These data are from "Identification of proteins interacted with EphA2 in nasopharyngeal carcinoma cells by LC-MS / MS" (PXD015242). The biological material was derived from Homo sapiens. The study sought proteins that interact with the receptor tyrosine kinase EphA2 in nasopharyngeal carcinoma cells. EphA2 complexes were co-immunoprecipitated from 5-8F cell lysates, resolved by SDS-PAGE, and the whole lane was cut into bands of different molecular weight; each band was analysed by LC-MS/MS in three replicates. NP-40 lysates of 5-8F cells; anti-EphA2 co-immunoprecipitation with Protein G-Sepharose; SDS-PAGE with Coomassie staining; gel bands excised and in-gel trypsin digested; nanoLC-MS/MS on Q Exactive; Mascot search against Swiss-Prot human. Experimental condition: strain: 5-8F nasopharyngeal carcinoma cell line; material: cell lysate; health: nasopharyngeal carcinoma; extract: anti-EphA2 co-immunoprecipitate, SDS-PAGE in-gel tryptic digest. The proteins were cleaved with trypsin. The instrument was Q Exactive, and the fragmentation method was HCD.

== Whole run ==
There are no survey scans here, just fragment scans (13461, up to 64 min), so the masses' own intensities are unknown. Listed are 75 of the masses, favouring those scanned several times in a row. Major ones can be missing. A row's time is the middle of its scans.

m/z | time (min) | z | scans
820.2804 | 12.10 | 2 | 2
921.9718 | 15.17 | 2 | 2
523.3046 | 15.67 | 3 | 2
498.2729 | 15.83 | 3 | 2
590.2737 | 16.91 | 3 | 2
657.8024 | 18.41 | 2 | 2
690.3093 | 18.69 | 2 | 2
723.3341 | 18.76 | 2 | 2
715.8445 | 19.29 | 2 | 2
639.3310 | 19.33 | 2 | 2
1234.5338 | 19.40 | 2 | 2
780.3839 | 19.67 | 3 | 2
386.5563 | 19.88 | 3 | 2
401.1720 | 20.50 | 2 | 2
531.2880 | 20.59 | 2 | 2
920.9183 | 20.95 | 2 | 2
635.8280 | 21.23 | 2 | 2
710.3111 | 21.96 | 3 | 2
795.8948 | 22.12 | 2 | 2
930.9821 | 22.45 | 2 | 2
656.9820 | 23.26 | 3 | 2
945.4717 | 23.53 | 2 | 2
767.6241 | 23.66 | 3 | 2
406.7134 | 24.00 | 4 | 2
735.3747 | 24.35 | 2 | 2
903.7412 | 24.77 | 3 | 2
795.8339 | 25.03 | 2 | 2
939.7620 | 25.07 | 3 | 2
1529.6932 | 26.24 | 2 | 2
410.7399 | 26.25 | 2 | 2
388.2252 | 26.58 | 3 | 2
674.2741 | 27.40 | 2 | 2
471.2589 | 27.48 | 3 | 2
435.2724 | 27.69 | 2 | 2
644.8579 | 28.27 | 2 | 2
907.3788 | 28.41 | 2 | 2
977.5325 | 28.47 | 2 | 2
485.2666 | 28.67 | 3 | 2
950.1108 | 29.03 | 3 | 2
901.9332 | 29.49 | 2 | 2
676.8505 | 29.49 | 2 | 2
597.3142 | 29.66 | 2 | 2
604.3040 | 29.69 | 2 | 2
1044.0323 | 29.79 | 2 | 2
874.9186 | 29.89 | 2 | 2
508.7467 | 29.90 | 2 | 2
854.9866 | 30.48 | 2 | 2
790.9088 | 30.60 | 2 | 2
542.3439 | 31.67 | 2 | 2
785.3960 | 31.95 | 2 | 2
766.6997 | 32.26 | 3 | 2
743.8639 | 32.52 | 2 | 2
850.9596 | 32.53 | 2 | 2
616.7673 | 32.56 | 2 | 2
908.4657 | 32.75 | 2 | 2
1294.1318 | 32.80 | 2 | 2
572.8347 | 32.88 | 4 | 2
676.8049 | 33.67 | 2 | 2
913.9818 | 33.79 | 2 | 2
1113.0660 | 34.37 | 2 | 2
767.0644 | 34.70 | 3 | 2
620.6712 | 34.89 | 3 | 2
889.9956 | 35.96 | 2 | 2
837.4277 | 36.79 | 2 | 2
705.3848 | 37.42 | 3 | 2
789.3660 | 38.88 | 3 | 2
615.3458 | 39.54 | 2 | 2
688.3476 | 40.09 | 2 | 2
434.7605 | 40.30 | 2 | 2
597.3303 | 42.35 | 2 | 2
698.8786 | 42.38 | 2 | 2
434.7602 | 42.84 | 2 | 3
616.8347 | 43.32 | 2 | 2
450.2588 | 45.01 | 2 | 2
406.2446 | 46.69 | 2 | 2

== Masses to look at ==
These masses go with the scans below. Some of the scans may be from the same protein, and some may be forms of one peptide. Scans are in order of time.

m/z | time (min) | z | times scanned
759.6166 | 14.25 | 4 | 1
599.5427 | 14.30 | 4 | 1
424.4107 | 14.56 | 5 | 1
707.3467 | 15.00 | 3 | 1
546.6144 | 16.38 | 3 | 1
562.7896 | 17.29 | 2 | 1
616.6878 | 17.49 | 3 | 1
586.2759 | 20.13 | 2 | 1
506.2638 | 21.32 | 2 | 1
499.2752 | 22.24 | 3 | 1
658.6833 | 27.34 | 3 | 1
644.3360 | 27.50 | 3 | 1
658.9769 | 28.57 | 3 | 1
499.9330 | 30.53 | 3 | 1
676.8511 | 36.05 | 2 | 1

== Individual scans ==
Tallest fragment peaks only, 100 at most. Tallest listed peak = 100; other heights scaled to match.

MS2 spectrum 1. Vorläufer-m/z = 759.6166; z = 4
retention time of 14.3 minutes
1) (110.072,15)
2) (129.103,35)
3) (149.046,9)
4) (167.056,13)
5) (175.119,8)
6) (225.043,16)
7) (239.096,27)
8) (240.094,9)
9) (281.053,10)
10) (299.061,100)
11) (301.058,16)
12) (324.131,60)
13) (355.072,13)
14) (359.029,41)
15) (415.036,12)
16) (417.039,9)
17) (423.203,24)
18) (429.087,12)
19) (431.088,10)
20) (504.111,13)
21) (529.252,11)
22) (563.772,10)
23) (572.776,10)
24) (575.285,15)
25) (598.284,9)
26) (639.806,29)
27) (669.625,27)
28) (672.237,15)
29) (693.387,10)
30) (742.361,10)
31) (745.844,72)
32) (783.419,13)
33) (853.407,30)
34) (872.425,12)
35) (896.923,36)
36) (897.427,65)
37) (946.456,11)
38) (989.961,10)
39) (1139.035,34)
First choice: GEHVHSLPEASVSSKPDEGRTEQSSQTR
How sure: strong
Next best: none found
Protein: OTU domain-containing protein 4 (OTUD4, Q01804)
What each peak is: 110.072 -> Imm-H, 175.119 -> y1, 324.131 -> b3, 423.203 -> b4, 529.252 -> b10++, 563.772 -> b11-H2O++, 572.776 -> b11++, 575.285 -> y10++, 598.284 -> y16+++, 639.806 -> y11++, 742.361 -> b7-H2O, 745.844 -> y13++, 853.407 -> y15++, 896.923 -> y16++, 897.427 -> y16++ iso1, 946.456 -> y17++, 989.961 -> y18++

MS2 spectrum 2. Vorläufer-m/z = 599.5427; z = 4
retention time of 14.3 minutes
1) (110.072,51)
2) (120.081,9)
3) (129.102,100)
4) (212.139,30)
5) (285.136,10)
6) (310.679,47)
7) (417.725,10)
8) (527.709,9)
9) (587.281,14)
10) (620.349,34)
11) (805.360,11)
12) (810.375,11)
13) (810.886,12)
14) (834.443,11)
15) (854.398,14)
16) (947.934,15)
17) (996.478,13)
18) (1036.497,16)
First choice: M[Oxidation]KKPSTSGQNFHSDVDYRGPK
How sure: strong
Next best: none found
Protein: OTU domain-containing protein 4 (OTUD4, Q01804)
What each peak is: 110.072 -> Imm-H, 120.081 -> Imm-F, 129.102 -> y1-H2O, 212.139 -> b2-CH4SO, 285.136 -> internal-FH, 310.679 -> y5++, 417.725 -> y7++, 587.281 -> y10++, 620.349 -> y5, 810.375 -> y14++, 834.443 -> y7, 947.934 -> y17++, 996.478 -> y18++, 1036.497 -> y9

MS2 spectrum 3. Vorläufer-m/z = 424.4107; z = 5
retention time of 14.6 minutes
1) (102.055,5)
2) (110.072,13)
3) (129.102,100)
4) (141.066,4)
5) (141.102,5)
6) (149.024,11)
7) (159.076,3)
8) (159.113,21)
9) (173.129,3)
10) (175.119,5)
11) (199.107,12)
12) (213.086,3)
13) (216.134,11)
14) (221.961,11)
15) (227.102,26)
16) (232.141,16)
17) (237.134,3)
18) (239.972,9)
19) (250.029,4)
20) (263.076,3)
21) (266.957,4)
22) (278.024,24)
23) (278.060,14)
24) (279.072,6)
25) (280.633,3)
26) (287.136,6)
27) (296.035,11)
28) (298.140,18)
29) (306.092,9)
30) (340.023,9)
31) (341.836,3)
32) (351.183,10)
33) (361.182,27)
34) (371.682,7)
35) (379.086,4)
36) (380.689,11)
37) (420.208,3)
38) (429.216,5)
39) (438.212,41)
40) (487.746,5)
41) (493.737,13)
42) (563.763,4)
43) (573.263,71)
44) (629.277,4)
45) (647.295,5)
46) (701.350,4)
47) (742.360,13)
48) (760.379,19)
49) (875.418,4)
Compared with scan 1, the neutral mass is about 917.42 Da lighter. Recurring here: scan 1's y1. Shifted by that mass, divided by the ion's charge: that scan's y13++ to 287.136 (y5++ here), y16++ to 438.212 (y8++ here), y17++ to 487.746 (y9++ here).
First choice: GEHVHSLPEASVSSKPDEGR
How sure: very strong
Next best: none found
Protein: OTU domain-containing protein 4 (OTUD4, Q01804)
What each peak is: 102.055 -> Imm-E, 110.072 -> Imm-H, 159.076 -> a2, 175.119 -> y1, 199.107 -> internal-PE-CO, 213.086 -> internal-PD, 216.134 -> internal-SK, 227.102 -> internal-PE, 232.141 -> y2, 237.134 -> internal-HV, 280.633 -> b5++, 287.136 -> y5++, 298.140 -> internal-PEA, 351.183 -> y6++, 361.182 -> y3, 371.682 -> b7-H2O++, 380.689 -> b7++, 420.208 -> b8-H2O++, 429.216 -> b8++, 438.212 -> y8++, 487.746 -> y9++, 493.737 -> b9++, 563.763 -> b11-H2O++, 573.263 -> y5, 629.277 -> b6-H2O, 647.295 -> b6, 701.350 -> y6, 742.360 -> b7-H2O, 760.379 -> b7, 875.418 -> y8

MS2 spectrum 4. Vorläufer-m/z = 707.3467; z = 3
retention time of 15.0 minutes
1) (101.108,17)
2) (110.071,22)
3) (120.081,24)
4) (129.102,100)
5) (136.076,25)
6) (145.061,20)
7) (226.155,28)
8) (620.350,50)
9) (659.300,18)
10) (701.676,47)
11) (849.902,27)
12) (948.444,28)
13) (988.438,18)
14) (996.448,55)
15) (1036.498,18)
First choice: KPSTSGQNFHSDVDYRGPK
How sure: weak
Next best: none found
Protein: OTU domain-containing protein 4 (OTUD4, Q01804), if the peptide is right
What each peak is: 101.108 -> a1, 110.071 -> Imm-H, 120.081 -> Imm-F, 129.102 -> y1-H2O, 136.076 -> Imm-Y, 145.061 -> internal-SG, 226.155 -> b2, 620.350 -> y5, 701.676 -> parent-NH3+++, 996.448 -> y18++, 1036.498 -> y9

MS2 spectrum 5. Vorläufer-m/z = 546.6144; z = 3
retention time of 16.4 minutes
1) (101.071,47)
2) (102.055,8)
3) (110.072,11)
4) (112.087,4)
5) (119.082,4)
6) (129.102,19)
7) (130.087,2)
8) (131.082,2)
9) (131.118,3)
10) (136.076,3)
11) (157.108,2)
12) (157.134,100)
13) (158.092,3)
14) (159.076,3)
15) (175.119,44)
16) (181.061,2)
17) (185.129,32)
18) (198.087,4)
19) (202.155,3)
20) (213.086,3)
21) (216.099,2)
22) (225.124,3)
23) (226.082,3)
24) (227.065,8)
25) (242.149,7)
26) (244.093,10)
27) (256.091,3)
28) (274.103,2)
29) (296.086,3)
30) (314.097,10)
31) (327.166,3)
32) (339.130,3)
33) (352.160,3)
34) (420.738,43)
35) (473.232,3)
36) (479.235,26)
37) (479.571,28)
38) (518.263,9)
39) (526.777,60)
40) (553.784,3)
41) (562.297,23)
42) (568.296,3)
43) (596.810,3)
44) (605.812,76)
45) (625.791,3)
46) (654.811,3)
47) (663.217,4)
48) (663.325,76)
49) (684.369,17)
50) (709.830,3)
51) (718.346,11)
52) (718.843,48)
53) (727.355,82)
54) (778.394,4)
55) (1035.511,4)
First choice: ALQDSAPDRPSPVER
How sure: very strong
Next best: none found
Protein: Histone-lysine N-methyltransferase EHMT1 (EHMT1, Q9H9B1)
What each peak is: 101.071 -> Imm-Q, 102.055 -> Imm-E, 112.087 -> Imm-R-NH3, 131.082 -> internal-SA-CO, 157.108 -> y1-H2O, 157.134 -> a2, 158.092 -> y1-NH3, 159.076 -> internal-SA, 175.119 -> y1, 185.129 -> b2, 213.086 -> internal-PD, 216.099 -> internal-QD-CO, 242.149 -> internal-LQ, 244.093 -> internal-QD, 256.091 -> internal-DSA-H2O, 274.103 -> internal-DSA, 420.738 -> y7++, 518.263 -> y9-NH3++, 526.777 -> y9++, 553.784 -> y10-NH3++, 562.297 -> y10++, 596.810 -> y11-H2O++, 605.812 -> y11++, 654.811 -> y12-NH3++, 663.325 -> y12++, 684.369 -> y6, 718.346 -> y13-H2O++, 718.843 -> y13-NH3++, 727.355 -> y13++

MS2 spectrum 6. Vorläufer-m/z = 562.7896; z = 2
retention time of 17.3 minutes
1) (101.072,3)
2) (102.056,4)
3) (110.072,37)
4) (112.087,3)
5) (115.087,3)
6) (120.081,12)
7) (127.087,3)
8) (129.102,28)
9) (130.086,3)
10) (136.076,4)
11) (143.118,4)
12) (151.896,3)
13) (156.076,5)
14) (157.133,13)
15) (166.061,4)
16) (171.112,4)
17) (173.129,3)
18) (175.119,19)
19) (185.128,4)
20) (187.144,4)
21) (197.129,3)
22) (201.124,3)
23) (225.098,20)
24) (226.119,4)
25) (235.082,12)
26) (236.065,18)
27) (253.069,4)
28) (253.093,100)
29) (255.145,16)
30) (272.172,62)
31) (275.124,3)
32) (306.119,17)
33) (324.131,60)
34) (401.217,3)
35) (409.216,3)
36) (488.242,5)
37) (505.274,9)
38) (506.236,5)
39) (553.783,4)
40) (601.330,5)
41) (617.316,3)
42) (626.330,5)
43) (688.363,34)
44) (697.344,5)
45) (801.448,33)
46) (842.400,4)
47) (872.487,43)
First choice: DHAISLSEPR
How sure: very strong
Next best: none found
Protein: Protein PRRC2C (PRRC2C, Q9Y520)
What each peak is: 102.056 -> Imm-E, 110.072 -> Imm-H, 112.087 -> Imm-R-NH3, 157.133 -> internal-AI-CO, 173.129 -> internal-IS-CO, 175.119 -> y1, 185.128 -> internal-AI, 201.124 -> internal-IS, 225.098 -> a2, 235.082 -> b2-H2O, 253.093 -> b2, 255.145 -> y2-NH3, 272.172 -> y2, 306.119 -> b3-H2O, 324.131 -> b3, 401.217 -> y3, 409.216 -> internal-HAIS, 488.242 -> y4, 505.274 -> y9++, 506.236 -> b5-H2O, 553.783 -> parent-H2O++, 601.330 -> y5, 688.363 -> y6, 801.448 -> y7, 872.487 -> y8

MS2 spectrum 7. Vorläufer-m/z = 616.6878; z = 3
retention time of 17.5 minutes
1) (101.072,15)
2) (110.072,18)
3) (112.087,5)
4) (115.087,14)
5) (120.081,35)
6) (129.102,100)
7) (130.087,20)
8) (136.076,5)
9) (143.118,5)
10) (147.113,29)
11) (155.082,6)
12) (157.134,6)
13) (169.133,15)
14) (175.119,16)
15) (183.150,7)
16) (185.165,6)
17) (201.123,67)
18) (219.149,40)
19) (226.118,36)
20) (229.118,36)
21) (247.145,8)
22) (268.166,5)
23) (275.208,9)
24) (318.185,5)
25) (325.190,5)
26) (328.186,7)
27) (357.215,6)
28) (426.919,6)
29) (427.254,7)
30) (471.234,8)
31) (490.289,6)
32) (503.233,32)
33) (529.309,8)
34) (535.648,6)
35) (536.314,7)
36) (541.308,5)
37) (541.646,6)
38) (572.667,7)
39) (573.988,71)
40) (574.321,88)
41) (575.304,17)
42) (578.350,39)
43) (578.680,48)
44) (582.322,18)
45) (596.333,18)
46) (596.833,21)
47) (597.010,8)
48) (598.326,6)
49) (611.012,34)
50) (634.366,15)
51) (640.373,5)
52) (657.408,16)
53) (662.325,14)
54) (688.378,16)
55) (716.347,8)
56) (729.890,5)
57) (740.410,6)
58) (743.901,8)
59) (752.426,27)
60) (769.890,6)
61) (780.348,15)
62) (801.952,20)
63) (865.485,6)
First choice: DLVIERPRPDSRPAVK
How sure: strong
Next best: none found
Protein: Protein PRRC2C (PRRC2C, Q9Y520)
What each peak is: 112.087 -> Imm-R-NH3, 129.102 -> y1-H2O, 130.087 -> y1-NH3, 147.113 -> y1, 201.123 -> a2, 229.118 -> b2, 268.166 -> internal-PAV, 328.186 -> b3, 490.289 -> b8++, 596.333 -> b10++, 596.833 -> b10++ iso1, 611.012 -> parent-NH3+++, 640.373 -> y6-NH3, 657.408 -> y6, 752.426 -> y13-NH3++, 801.952 -> b14++

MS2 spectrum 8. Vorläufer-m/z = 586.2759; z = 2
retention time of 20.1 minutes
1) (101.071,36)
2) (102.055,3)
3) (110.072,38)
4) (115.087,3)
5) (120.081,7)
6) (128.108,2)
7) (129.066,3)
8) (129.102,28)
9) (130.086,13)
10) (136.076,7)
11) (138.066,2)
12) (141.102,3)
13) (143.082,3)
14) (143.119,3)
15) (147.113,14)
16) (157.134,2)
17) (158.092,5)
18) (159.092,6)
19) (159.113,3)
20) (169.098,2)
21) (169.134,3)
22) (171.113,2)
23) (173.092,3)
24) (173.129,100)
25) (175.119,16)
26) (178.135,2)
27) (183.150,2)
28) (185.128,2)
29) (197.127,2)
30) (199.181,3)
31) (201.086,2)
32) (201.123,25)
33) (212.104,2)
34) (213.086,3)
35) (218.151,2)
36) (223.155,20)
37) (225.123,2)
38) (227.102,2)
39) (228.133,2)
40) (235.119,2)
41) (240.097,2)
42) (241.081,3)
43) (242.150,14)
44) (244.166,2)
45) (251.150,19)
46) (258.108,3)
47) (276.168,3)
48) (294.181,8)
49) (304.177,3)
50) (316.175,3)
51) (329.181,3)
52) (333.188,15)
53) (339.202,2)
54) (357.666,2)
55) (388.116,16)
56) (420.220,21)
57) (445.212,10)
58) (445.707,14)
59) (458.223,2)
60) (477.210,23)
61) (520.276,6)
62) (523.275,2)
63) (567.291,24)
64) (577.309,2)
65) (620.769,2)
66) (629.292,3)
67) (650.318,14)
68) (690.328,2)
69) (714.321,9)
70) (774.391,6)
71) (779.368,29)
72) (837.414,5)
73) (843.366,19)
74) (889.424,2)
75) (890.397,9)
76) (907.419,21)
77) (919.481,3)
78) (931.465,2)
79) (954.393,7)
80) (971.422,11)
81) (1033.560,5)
First choice: SLQEM[Oxidation]FSGTR
How sure: very strong
Next best: none found
Protein: DNA-directed RNA polymerase, mitochondrial (POLRMT, O00411)
What each peak is: 101.071 -> Imm-Q, 102.055 -> Imm-E, 120.081 -> Imm-F, 158.092 -> y1-NH3, 173.129 -> a2, 175.119 -> y1, 201.123 -> b2, 276.168 -> y2, 329.181 -> b3, 333.188 -> y3, 357.666 -> y6++, 420.220 -> y4, 458.223 -> b4, 477.210 -> y8-H2O++, 567.291 -> y5, 714.321 -> y6, 779.368 -> y7-CH4SO, 843.366 -> y7, 954.393 -> y8-NH3, 971.422 -> y8

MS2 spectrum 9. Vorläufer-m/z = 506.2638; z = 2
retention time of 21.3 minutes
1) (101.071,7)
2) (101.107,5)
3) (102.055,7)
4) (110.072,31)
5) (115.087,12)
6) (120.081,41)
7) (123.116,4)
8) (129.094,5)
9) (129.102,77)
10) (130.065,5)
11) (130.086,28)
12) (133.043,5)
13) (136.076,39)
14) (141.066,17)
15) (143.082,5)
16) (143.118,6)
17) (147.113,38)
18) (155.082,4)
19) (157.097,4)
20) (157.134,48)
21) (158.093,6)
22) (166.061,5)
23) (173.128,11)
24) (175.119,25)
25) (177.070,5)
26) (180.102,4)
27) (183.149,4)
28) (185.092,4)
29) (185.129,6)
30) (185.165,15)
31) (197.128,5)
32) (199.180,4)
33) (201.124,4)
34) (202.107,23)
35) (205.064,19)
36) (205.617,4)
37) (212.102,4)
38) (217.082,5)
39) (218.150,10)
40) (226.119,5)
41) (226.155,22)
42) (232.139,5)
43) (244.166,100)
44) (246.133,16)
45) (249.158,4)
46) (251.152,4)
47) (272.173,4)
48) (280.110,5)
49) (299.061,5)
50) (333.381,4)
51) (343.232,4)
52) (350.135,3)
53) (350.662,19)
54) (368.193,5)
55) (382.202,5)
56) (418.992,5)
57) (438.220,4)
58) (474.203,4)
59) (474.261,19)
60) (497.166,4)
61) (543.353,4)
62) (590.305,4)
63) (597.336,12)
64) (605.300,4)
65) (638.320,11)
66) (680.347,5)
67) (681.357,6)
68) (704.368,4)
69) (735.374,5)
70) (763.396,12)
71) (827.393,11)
First choice: M[Oxidation]GTYSLVPK
How sure: very strong
Next best: none found
Protein: Histone-lysine N-methyltransferase EHMT1 (EHMT1, Q9H9B1)
What each peak is: 101.107 -> Imm-K, 129.102 -> y1-H2O, 130.086 -> y1-NH3, 136.076 -> Imm-Y, 141.066 -> b2-CH4SO, 147.113 -> y1, 177.070 -> a2, 205.064 -> b2, 226.155 -> y2-H2O, 244.166 -> y2, 343.232 -> y3, 474.261 -> parent-CH4SO++, 543.353 -> y5

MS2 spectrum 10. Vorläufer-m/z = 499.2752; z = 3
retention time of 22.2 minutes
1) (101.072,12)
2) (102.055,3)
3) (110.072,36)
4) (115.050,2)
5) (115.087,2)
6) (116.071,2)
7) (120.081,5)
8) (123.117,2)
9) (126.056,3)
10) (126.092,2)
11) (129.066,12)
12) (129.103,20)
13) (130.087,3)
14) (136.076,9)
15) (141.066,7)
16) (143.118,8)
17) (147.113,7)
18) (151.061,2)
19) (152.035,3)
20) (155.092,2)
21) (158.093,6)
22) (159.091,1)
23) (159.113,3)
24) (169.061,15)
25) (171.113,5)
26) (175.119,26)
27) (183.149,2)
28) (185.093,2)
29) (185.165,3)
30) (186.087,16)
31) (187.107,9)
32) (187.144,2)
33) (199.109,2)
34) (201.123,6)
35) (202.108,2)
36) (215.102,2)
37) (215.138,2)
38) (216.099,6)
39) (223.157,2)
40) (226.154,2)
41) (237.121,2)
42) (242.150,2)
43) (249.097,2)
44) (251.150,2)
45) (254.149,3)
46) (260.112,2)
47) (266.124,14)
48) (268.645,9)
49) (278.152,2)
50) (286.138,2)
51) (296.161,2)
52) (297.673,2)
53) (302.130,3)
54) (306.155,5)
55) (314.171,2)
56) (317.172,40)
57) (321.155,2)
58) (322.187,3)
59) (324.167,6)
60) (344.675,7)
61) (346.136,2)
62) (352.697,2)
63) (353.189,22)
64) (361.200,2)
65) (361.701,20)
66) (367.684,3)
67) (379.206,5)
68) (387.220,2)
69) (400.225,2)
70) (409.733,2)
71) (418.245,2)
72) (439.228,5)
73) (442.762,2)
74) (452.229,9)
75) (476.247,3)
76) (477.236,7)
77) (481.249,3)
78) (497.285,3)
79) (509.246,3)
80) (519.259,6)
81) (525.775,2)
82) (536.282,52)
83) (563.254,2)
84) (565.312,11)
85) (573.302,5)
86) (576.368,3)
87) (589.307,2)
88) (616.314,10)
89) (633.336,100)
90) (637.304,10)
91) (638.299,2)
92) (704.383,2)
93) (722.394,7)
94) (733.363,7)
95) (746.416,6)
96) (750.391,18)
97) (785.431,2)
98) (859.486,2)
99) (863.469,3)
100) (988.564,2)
First choice: GQSVHQLLPPTYR
How sure: very strong
Next best: none found
Protein: ATP-dependent RNA helicase DHX29 (DHX29, Q7Z478)
What each peak is: 101.072 -> Imm-Q, 110.072 -> Imm-H, 136.076 -> Imm-Y, 158.093 -> a2, 159.113 -> internal-SV-CO, 169.061 -> b2-NH3, 171.113 -> internal-PT-CO, 175.119 -> y1, 186.087 -> b2, 187.107 -> internal-SV, 199.109 -> internal-PT, 216.099 -> internal-QS, 242.150 -> internal-QL, 266.124 -> internal-HQ, 268.645 -> y4++, 278.152 -> internal-PPT-H2O, 296.161 -> internal-PPT, 306.155 -> internal-SVH-H2O, 317.172 -> y5++, 321.155 -> y2-NH3, 324.167 -> internal-SVH, 379.206 -> internal-HQL, 439.228 -> y3, 452.229 -> internal-QSVH, 481.249 -> a5, 509.246 -> b5, 519.259 -> y4-NH3, 536.282 -> y4, 616.314 -> y5-NH3, 633.336 -> y5, 637.304 -> b6, 722.394 -> a7, 733.363 -> b7-NH3, 746.416 -> y6, 750.391 -> b7, 863.469 -> b8

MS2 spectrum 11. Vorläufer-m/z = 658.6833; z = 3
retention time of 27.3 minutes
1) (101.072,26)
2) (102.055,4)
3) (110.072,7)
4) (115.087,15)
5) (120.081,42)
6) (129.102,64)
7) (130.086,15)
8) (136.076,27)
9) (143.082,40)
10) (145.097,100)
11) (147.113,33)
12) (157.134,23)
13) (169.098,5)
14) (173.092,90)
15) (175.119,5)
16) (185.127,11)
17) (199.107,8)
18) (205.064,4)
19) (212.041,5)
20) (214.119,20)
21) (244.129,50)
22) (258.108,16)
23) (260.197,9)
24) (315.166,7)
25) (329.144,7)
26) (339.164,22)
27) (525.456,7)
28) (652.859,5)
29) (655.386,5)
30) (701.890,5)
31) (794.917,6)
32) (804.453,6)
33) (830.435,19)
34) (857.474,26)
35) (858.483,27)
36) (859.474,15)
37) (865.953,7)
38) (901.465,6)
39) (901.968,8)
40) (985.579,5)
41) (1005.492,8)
First choice: TAAAAADVNGFKPLSGNELK
How sure: strong
Next best: none found
Protein: a variant or close relative of OTU domain-containing protein 4 (OTUD4, Q01804)
What each peak is: 102.055 -> Imm-E, 115.087 -> internal-AA-CO, 120.081 -> Imm-F, 129.102 -> y1-H2O, 130.086 -> y1-NH3, 143.082 -> internal-AA, 145.097 -> a2, 147.113 -> y1, 173.092 -> b2, 214.119 -> internal-VN, 244.129 -> b3, 258.108 -> internal-AAD, 260.197 -> y2, 315.166 -> b4, 329.144 -> internal-DVN, 701.890 -> y13++, 794.917 -> y15++, 830.435 -> y16++, 857.474 -> y8, 858.483 -> y8 iso1, 865.953 -> y17++, 901.465 -> y18++, 901.968 -> y18++ iso1, 985.579 -> y9

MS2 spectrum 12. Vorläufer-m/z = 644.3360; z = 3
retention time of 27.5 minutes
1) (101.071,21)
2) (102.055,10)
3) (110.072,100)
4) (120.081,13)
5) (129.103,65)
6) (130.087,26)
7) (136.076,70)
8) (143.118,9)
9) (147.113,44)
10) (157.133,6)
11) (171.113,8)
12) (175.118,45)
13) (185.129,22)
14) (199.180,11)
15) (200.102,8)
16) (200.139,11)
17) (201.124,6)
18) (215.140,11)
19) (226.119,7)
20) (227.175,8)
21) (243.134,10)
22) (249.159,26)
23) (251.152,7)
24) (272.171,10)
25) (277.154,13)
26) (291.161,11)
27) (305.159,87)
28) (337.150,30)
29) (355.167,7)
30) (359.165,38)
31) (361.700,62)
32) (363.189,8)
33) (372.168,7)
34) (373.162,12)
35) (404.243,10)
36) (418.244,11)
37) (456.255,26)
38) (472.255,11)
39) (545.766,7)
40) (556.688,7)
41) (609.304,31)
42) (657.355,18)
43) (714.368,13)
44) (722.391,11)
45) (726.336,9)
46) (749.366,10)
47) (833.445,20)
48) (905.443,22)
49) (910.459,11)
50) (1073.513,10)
First choice: RSDLHLILM[Oxidation]SATVDSEK
How sure: very strong
Next best: none found
Protein: ATP-dependent RNA helicase DHX29 (DHX29, Q7Z478)
What each peak is: 102.055 -> Imm-E, 110.072 -> Imm-H, 129.103 -> y1-H2O, 130.087 -> y1-NH3, 147.113 -> y1, 199.180 -> internal-LI-CO, 201.124 -> internal-TV, 227.175 -> internal-LI, 251.152 -> internal-LH, 305.159 -> b5++, 359.165 -> b3, 361.700 -> b6++, 363.189 -> y3, 418.244 -> b7++, 472.255 -> b4, 609.304 -> b5, 722.391 -> b6, 749.366 -> y7

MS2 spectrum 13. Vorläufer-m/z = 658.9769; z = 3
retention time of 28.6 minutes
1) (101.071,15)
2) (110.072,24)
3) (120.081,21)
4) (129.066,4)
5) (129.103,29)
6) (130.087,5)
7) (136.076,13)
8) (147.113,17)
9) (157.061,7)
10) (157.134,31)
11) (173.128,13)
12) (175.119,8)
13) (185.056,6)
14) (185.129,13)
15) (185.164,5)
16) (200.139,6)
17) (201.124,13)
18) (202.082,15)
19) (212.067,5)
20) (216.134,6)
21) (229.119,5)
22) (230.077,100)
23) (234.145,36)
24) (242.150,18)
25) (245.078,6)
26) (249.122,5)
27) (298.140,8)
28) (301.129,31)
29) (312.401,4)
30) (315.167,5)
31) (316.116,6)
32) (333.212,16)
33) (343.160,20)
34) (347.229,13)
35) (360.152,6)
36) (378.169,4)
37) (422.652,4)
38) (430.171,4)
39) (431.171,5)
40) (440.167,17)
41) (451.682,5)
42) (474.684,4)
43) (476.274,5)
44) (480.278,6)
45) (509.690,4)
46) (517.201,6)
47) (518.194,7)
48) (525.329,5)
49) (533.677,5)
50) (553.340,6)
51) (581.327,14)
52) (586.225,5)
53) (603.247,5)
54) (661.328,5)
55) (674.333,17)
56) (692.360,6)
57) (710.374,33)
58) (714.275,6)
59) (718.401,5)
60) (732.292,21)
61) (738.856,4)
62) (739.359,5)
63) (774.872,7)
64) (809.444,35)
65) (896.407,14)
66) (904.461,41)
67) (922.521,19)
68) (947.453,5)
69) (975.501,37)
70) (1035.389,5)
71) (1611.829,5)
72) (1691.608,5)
First choice: YHESSQM[Oxidation]SSLVETFVSK
How sure: very strong
Next best: none found
Protein: ATP-dependent RNA helicase DHX29 (DHX29, Q7Z478)
What each peak is: 101.071 -> Imm-Q, 110.072 -> Imm-H, 120.081 -> Imm-F, 129.103 -> y1-H2O, 130.087 -> y1-NH3, 136.076 -> Imm-Y, 147.113 -> y1, 216.134 -> y2-H2O, 234.145 -> y2, 301.129 -> b2, 333.212 -> y3, 430.171 -> b3, 440.167 -> b7++, 474.684 -> b8-H2O++, 480.278 -> y4, 517.201 -> b4, 518.194 -> b9-H2O++, 581.327 -> y5, 586.225 -> b5-H2O, 692.360 -> y6-H2O, 710.374 -> y6, 714.275 -> b6-H2O, 732.292 -> b6, 809.444 -> y7, 922.521 -> y8, 1035.389 -> b9-H2O
Looks chimeric with: DNIAGEELELSK, charge 2, m/z 659.34; its peaks: 230.077 -> b2, 343.160 -> b3, 347.229 -> y3, 476.274 -> y4, 904.461 -> y8, 975.501 -> y9

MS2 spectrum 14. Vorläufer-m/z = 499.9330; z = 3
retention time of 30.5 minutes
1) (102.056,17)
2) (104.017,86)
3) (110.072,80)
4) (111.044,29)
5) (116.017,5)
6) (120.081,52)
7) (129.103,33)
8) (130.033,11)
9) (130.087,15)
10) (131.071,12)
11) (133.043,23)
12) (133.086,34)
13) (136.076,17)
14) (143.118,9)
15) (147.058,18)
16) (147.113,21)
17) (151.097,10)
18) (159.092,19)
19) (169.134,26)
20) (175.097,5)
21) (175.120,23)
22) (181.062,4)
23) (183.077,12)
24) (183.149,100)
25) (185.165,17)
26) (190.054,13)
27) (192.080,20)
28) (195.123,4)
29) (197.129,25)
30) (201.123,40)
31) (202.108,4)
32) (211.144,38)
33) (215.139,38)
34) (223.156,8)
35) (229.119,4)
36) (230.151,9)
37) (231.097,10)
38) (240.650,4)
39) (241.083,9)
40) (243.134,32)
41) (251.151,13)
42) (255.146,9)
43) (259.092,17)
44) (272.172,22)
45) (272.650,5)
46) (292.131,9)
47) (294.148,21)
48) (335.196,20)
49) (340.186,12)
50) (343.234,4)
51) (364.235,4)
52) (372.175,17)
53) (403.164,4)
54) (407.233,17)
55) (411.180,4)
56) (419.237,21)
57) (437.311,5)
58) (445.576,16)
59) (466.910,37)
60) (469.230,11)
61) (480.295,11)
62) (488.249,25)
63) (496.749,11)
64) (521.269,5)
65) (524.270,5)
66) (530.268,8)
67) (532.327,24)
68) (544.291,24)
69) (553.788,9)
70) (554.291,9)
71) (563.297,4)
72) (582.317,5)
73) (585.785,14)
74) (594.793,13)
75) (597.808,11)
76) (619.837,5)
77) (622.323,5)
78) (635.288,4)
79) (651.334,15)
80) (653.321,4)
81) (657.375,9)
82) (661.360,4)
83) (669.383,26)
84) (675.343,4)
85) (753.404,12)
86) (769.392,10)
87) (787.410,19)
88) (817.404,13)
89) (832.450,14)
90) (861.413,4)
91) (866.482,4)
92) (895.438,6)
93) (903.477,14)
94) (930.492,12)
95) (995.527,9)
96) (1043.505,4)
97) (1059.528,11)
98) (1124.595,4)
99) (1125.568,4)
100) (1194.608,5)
First choice: VPLEELC[Carbamidomethyl]LHIM[Oxidation]K
How sure: very strong
Next best: none found
Protein: ATP-dependent RNA helicase DHX29 (DHX29, Q7Z478)
What each peak is: 102.056 -> Imm-E, 110.072 -> Imm-H, 129.103 -> y1-H2O, 130.087 -> y1-NH3, 133.043 -> Imm-C(cam), 147.113 -> y1, 169.134 -> a2, 197.129 -> b2, 230.151 -> y2-CH4SO, 240.650 -> y4-CH4SO++, 272.650 -> y4++, 294.148 -> y2, 340.186 -> internal-PLE, 343.234 -> y3-CH4SO, 364.235 -> internal-LHI, 372.175 -> internal-LEE, 403.164 -> internal-ELC[Carbamidomethyl], 407.233 -> y3, 411.180 -> internal-C[Carbamidomethyl]LH, 466.910 -> y11+++, 469.230 -> internal-PLEE, 480.295 -> y4-CH4SO, 521.269 -> y8-H2O++, 530.268 -> y8++, 544.291 -> y4, 582.317 -> internal-PLEEL, 585.785 -> y9-H2O++, 594.793 -> y9++, 651.334 -> y10++, 657.375 -> y5, 753.404 -> y6-CH4SO, 817.404 -> y6, 930.492 -> y7, 1059.528 -> y8

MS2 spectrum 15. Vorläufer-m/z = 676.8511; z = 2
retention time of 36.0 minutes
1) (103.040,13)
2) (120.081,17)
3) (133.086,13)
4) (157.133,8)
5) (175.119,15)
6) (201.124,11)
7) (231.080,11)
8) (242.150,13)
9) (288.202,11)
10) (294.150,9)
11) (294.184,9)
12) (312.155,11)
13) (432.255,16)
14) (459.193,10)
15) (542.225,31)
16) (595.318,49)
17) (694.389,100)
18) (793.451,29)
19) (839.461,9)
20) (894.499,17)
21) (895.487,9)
First choice: [Gln->pyro-Glu]-QTVM[Oxidation]TVVYGVTR
How sure: very strong
Next best: none found
Protein: DNA-directed RNA polymerase, mitochondrial (POLRMT, O00411)
What each peak is: 175.119 -> y1, 201.124 -> internal-TV, 294.150 -> b3-H2O, 312.155 -> b3, 432.255 -> y4, 459.193 -> b4, 542.225 -> b5-H2O, 595.318 -> y5, 694.389 -> y6, 793.451 -> y7, 894.499 -> y8

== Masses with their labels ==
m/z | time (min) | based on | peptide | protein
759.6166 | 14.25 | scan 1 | GEHVHSLPEASVSSKPDEGRTEQSSQTR | OTUD4
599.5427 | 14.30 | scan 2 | M[Oxidation]KKPSTSGQNFHSDVDYRGPK | OTUD4
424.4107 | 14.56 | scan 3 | GEHVHSLPEASVSSKPDEGR | OTUD4
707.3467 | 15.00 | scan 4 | KPSTSGQNFHSDVDYRGPK (uncertain) | OTUD4, if the peptide is right
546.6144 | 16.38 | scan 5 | ALQDSAPDRPSPVER | EHMT1
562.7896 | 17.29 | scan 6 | DHAISLSEPR | PRRC2C
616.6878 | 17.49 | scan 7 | DLVIERPRPDSRPAVK | PRRC2C
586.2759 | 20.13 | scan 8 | SLQEM[Oxidation]FSGTR | POLRMT
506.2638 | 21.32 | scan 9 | M[Oxidation]GTYSLVPK | EHMT1
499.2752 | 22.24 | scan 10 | GQSVHQLLPPTYR | DHX29
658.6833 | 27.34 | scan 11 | TAAAAADVNGFKPLSGNELK | a variant or close relative of OTUD4
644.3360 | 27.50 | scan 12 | RSDLHLILM[Oxidation]SATVDSEK | DHX29
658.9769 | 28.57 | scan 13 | YHESSQM[Oxidation]SSLVETFVSK | DHX29
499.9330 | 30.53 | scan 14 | VPLEELC[Carbamidomethyl]LHIM[Oxidation]K | DHX29
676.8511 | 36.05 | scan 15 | [Gln->pyro-Glu]-QTVM[Oxidation]TVVYGVTR | POLRMT

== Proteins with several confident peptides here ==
- Scans 1, 2, 3 and 11: 4 peptides of OTU domain-containing protein 4 (OTUD4, Q01804) or of its close relatives. Scan 4 may belong here too.
- Scans 5 and 9: 2 peptides of Histone-lysine N-methyltransferase EHMT1 (EHMT1, Q9H9B1). These scans cover residues 293-301 and 994-1008 of its 1298 residues.
- Scans 6 and 7: 2 peptides of Protein PRRC2C (PRRC2C, Q9Y520). These scans cover residues 795-804 and 1145-1160 of its 2896 residues.
- Scans 8 and 15: 2 peptides of DNA-directed RNA polymerase, mitochondrial (POLRMT, O00411). These scans cover residues 992-1003 and 1039-1048 of its 1230 residues.
- Scans 10, 12, 13 and 14: 4 peptides of ATP-dependent RNA helicase DHX29 (DHX29, Q7Z478). These scans cover residues 451-463, 725-741, 956-972 and 1013-1024 of its 1369 residues.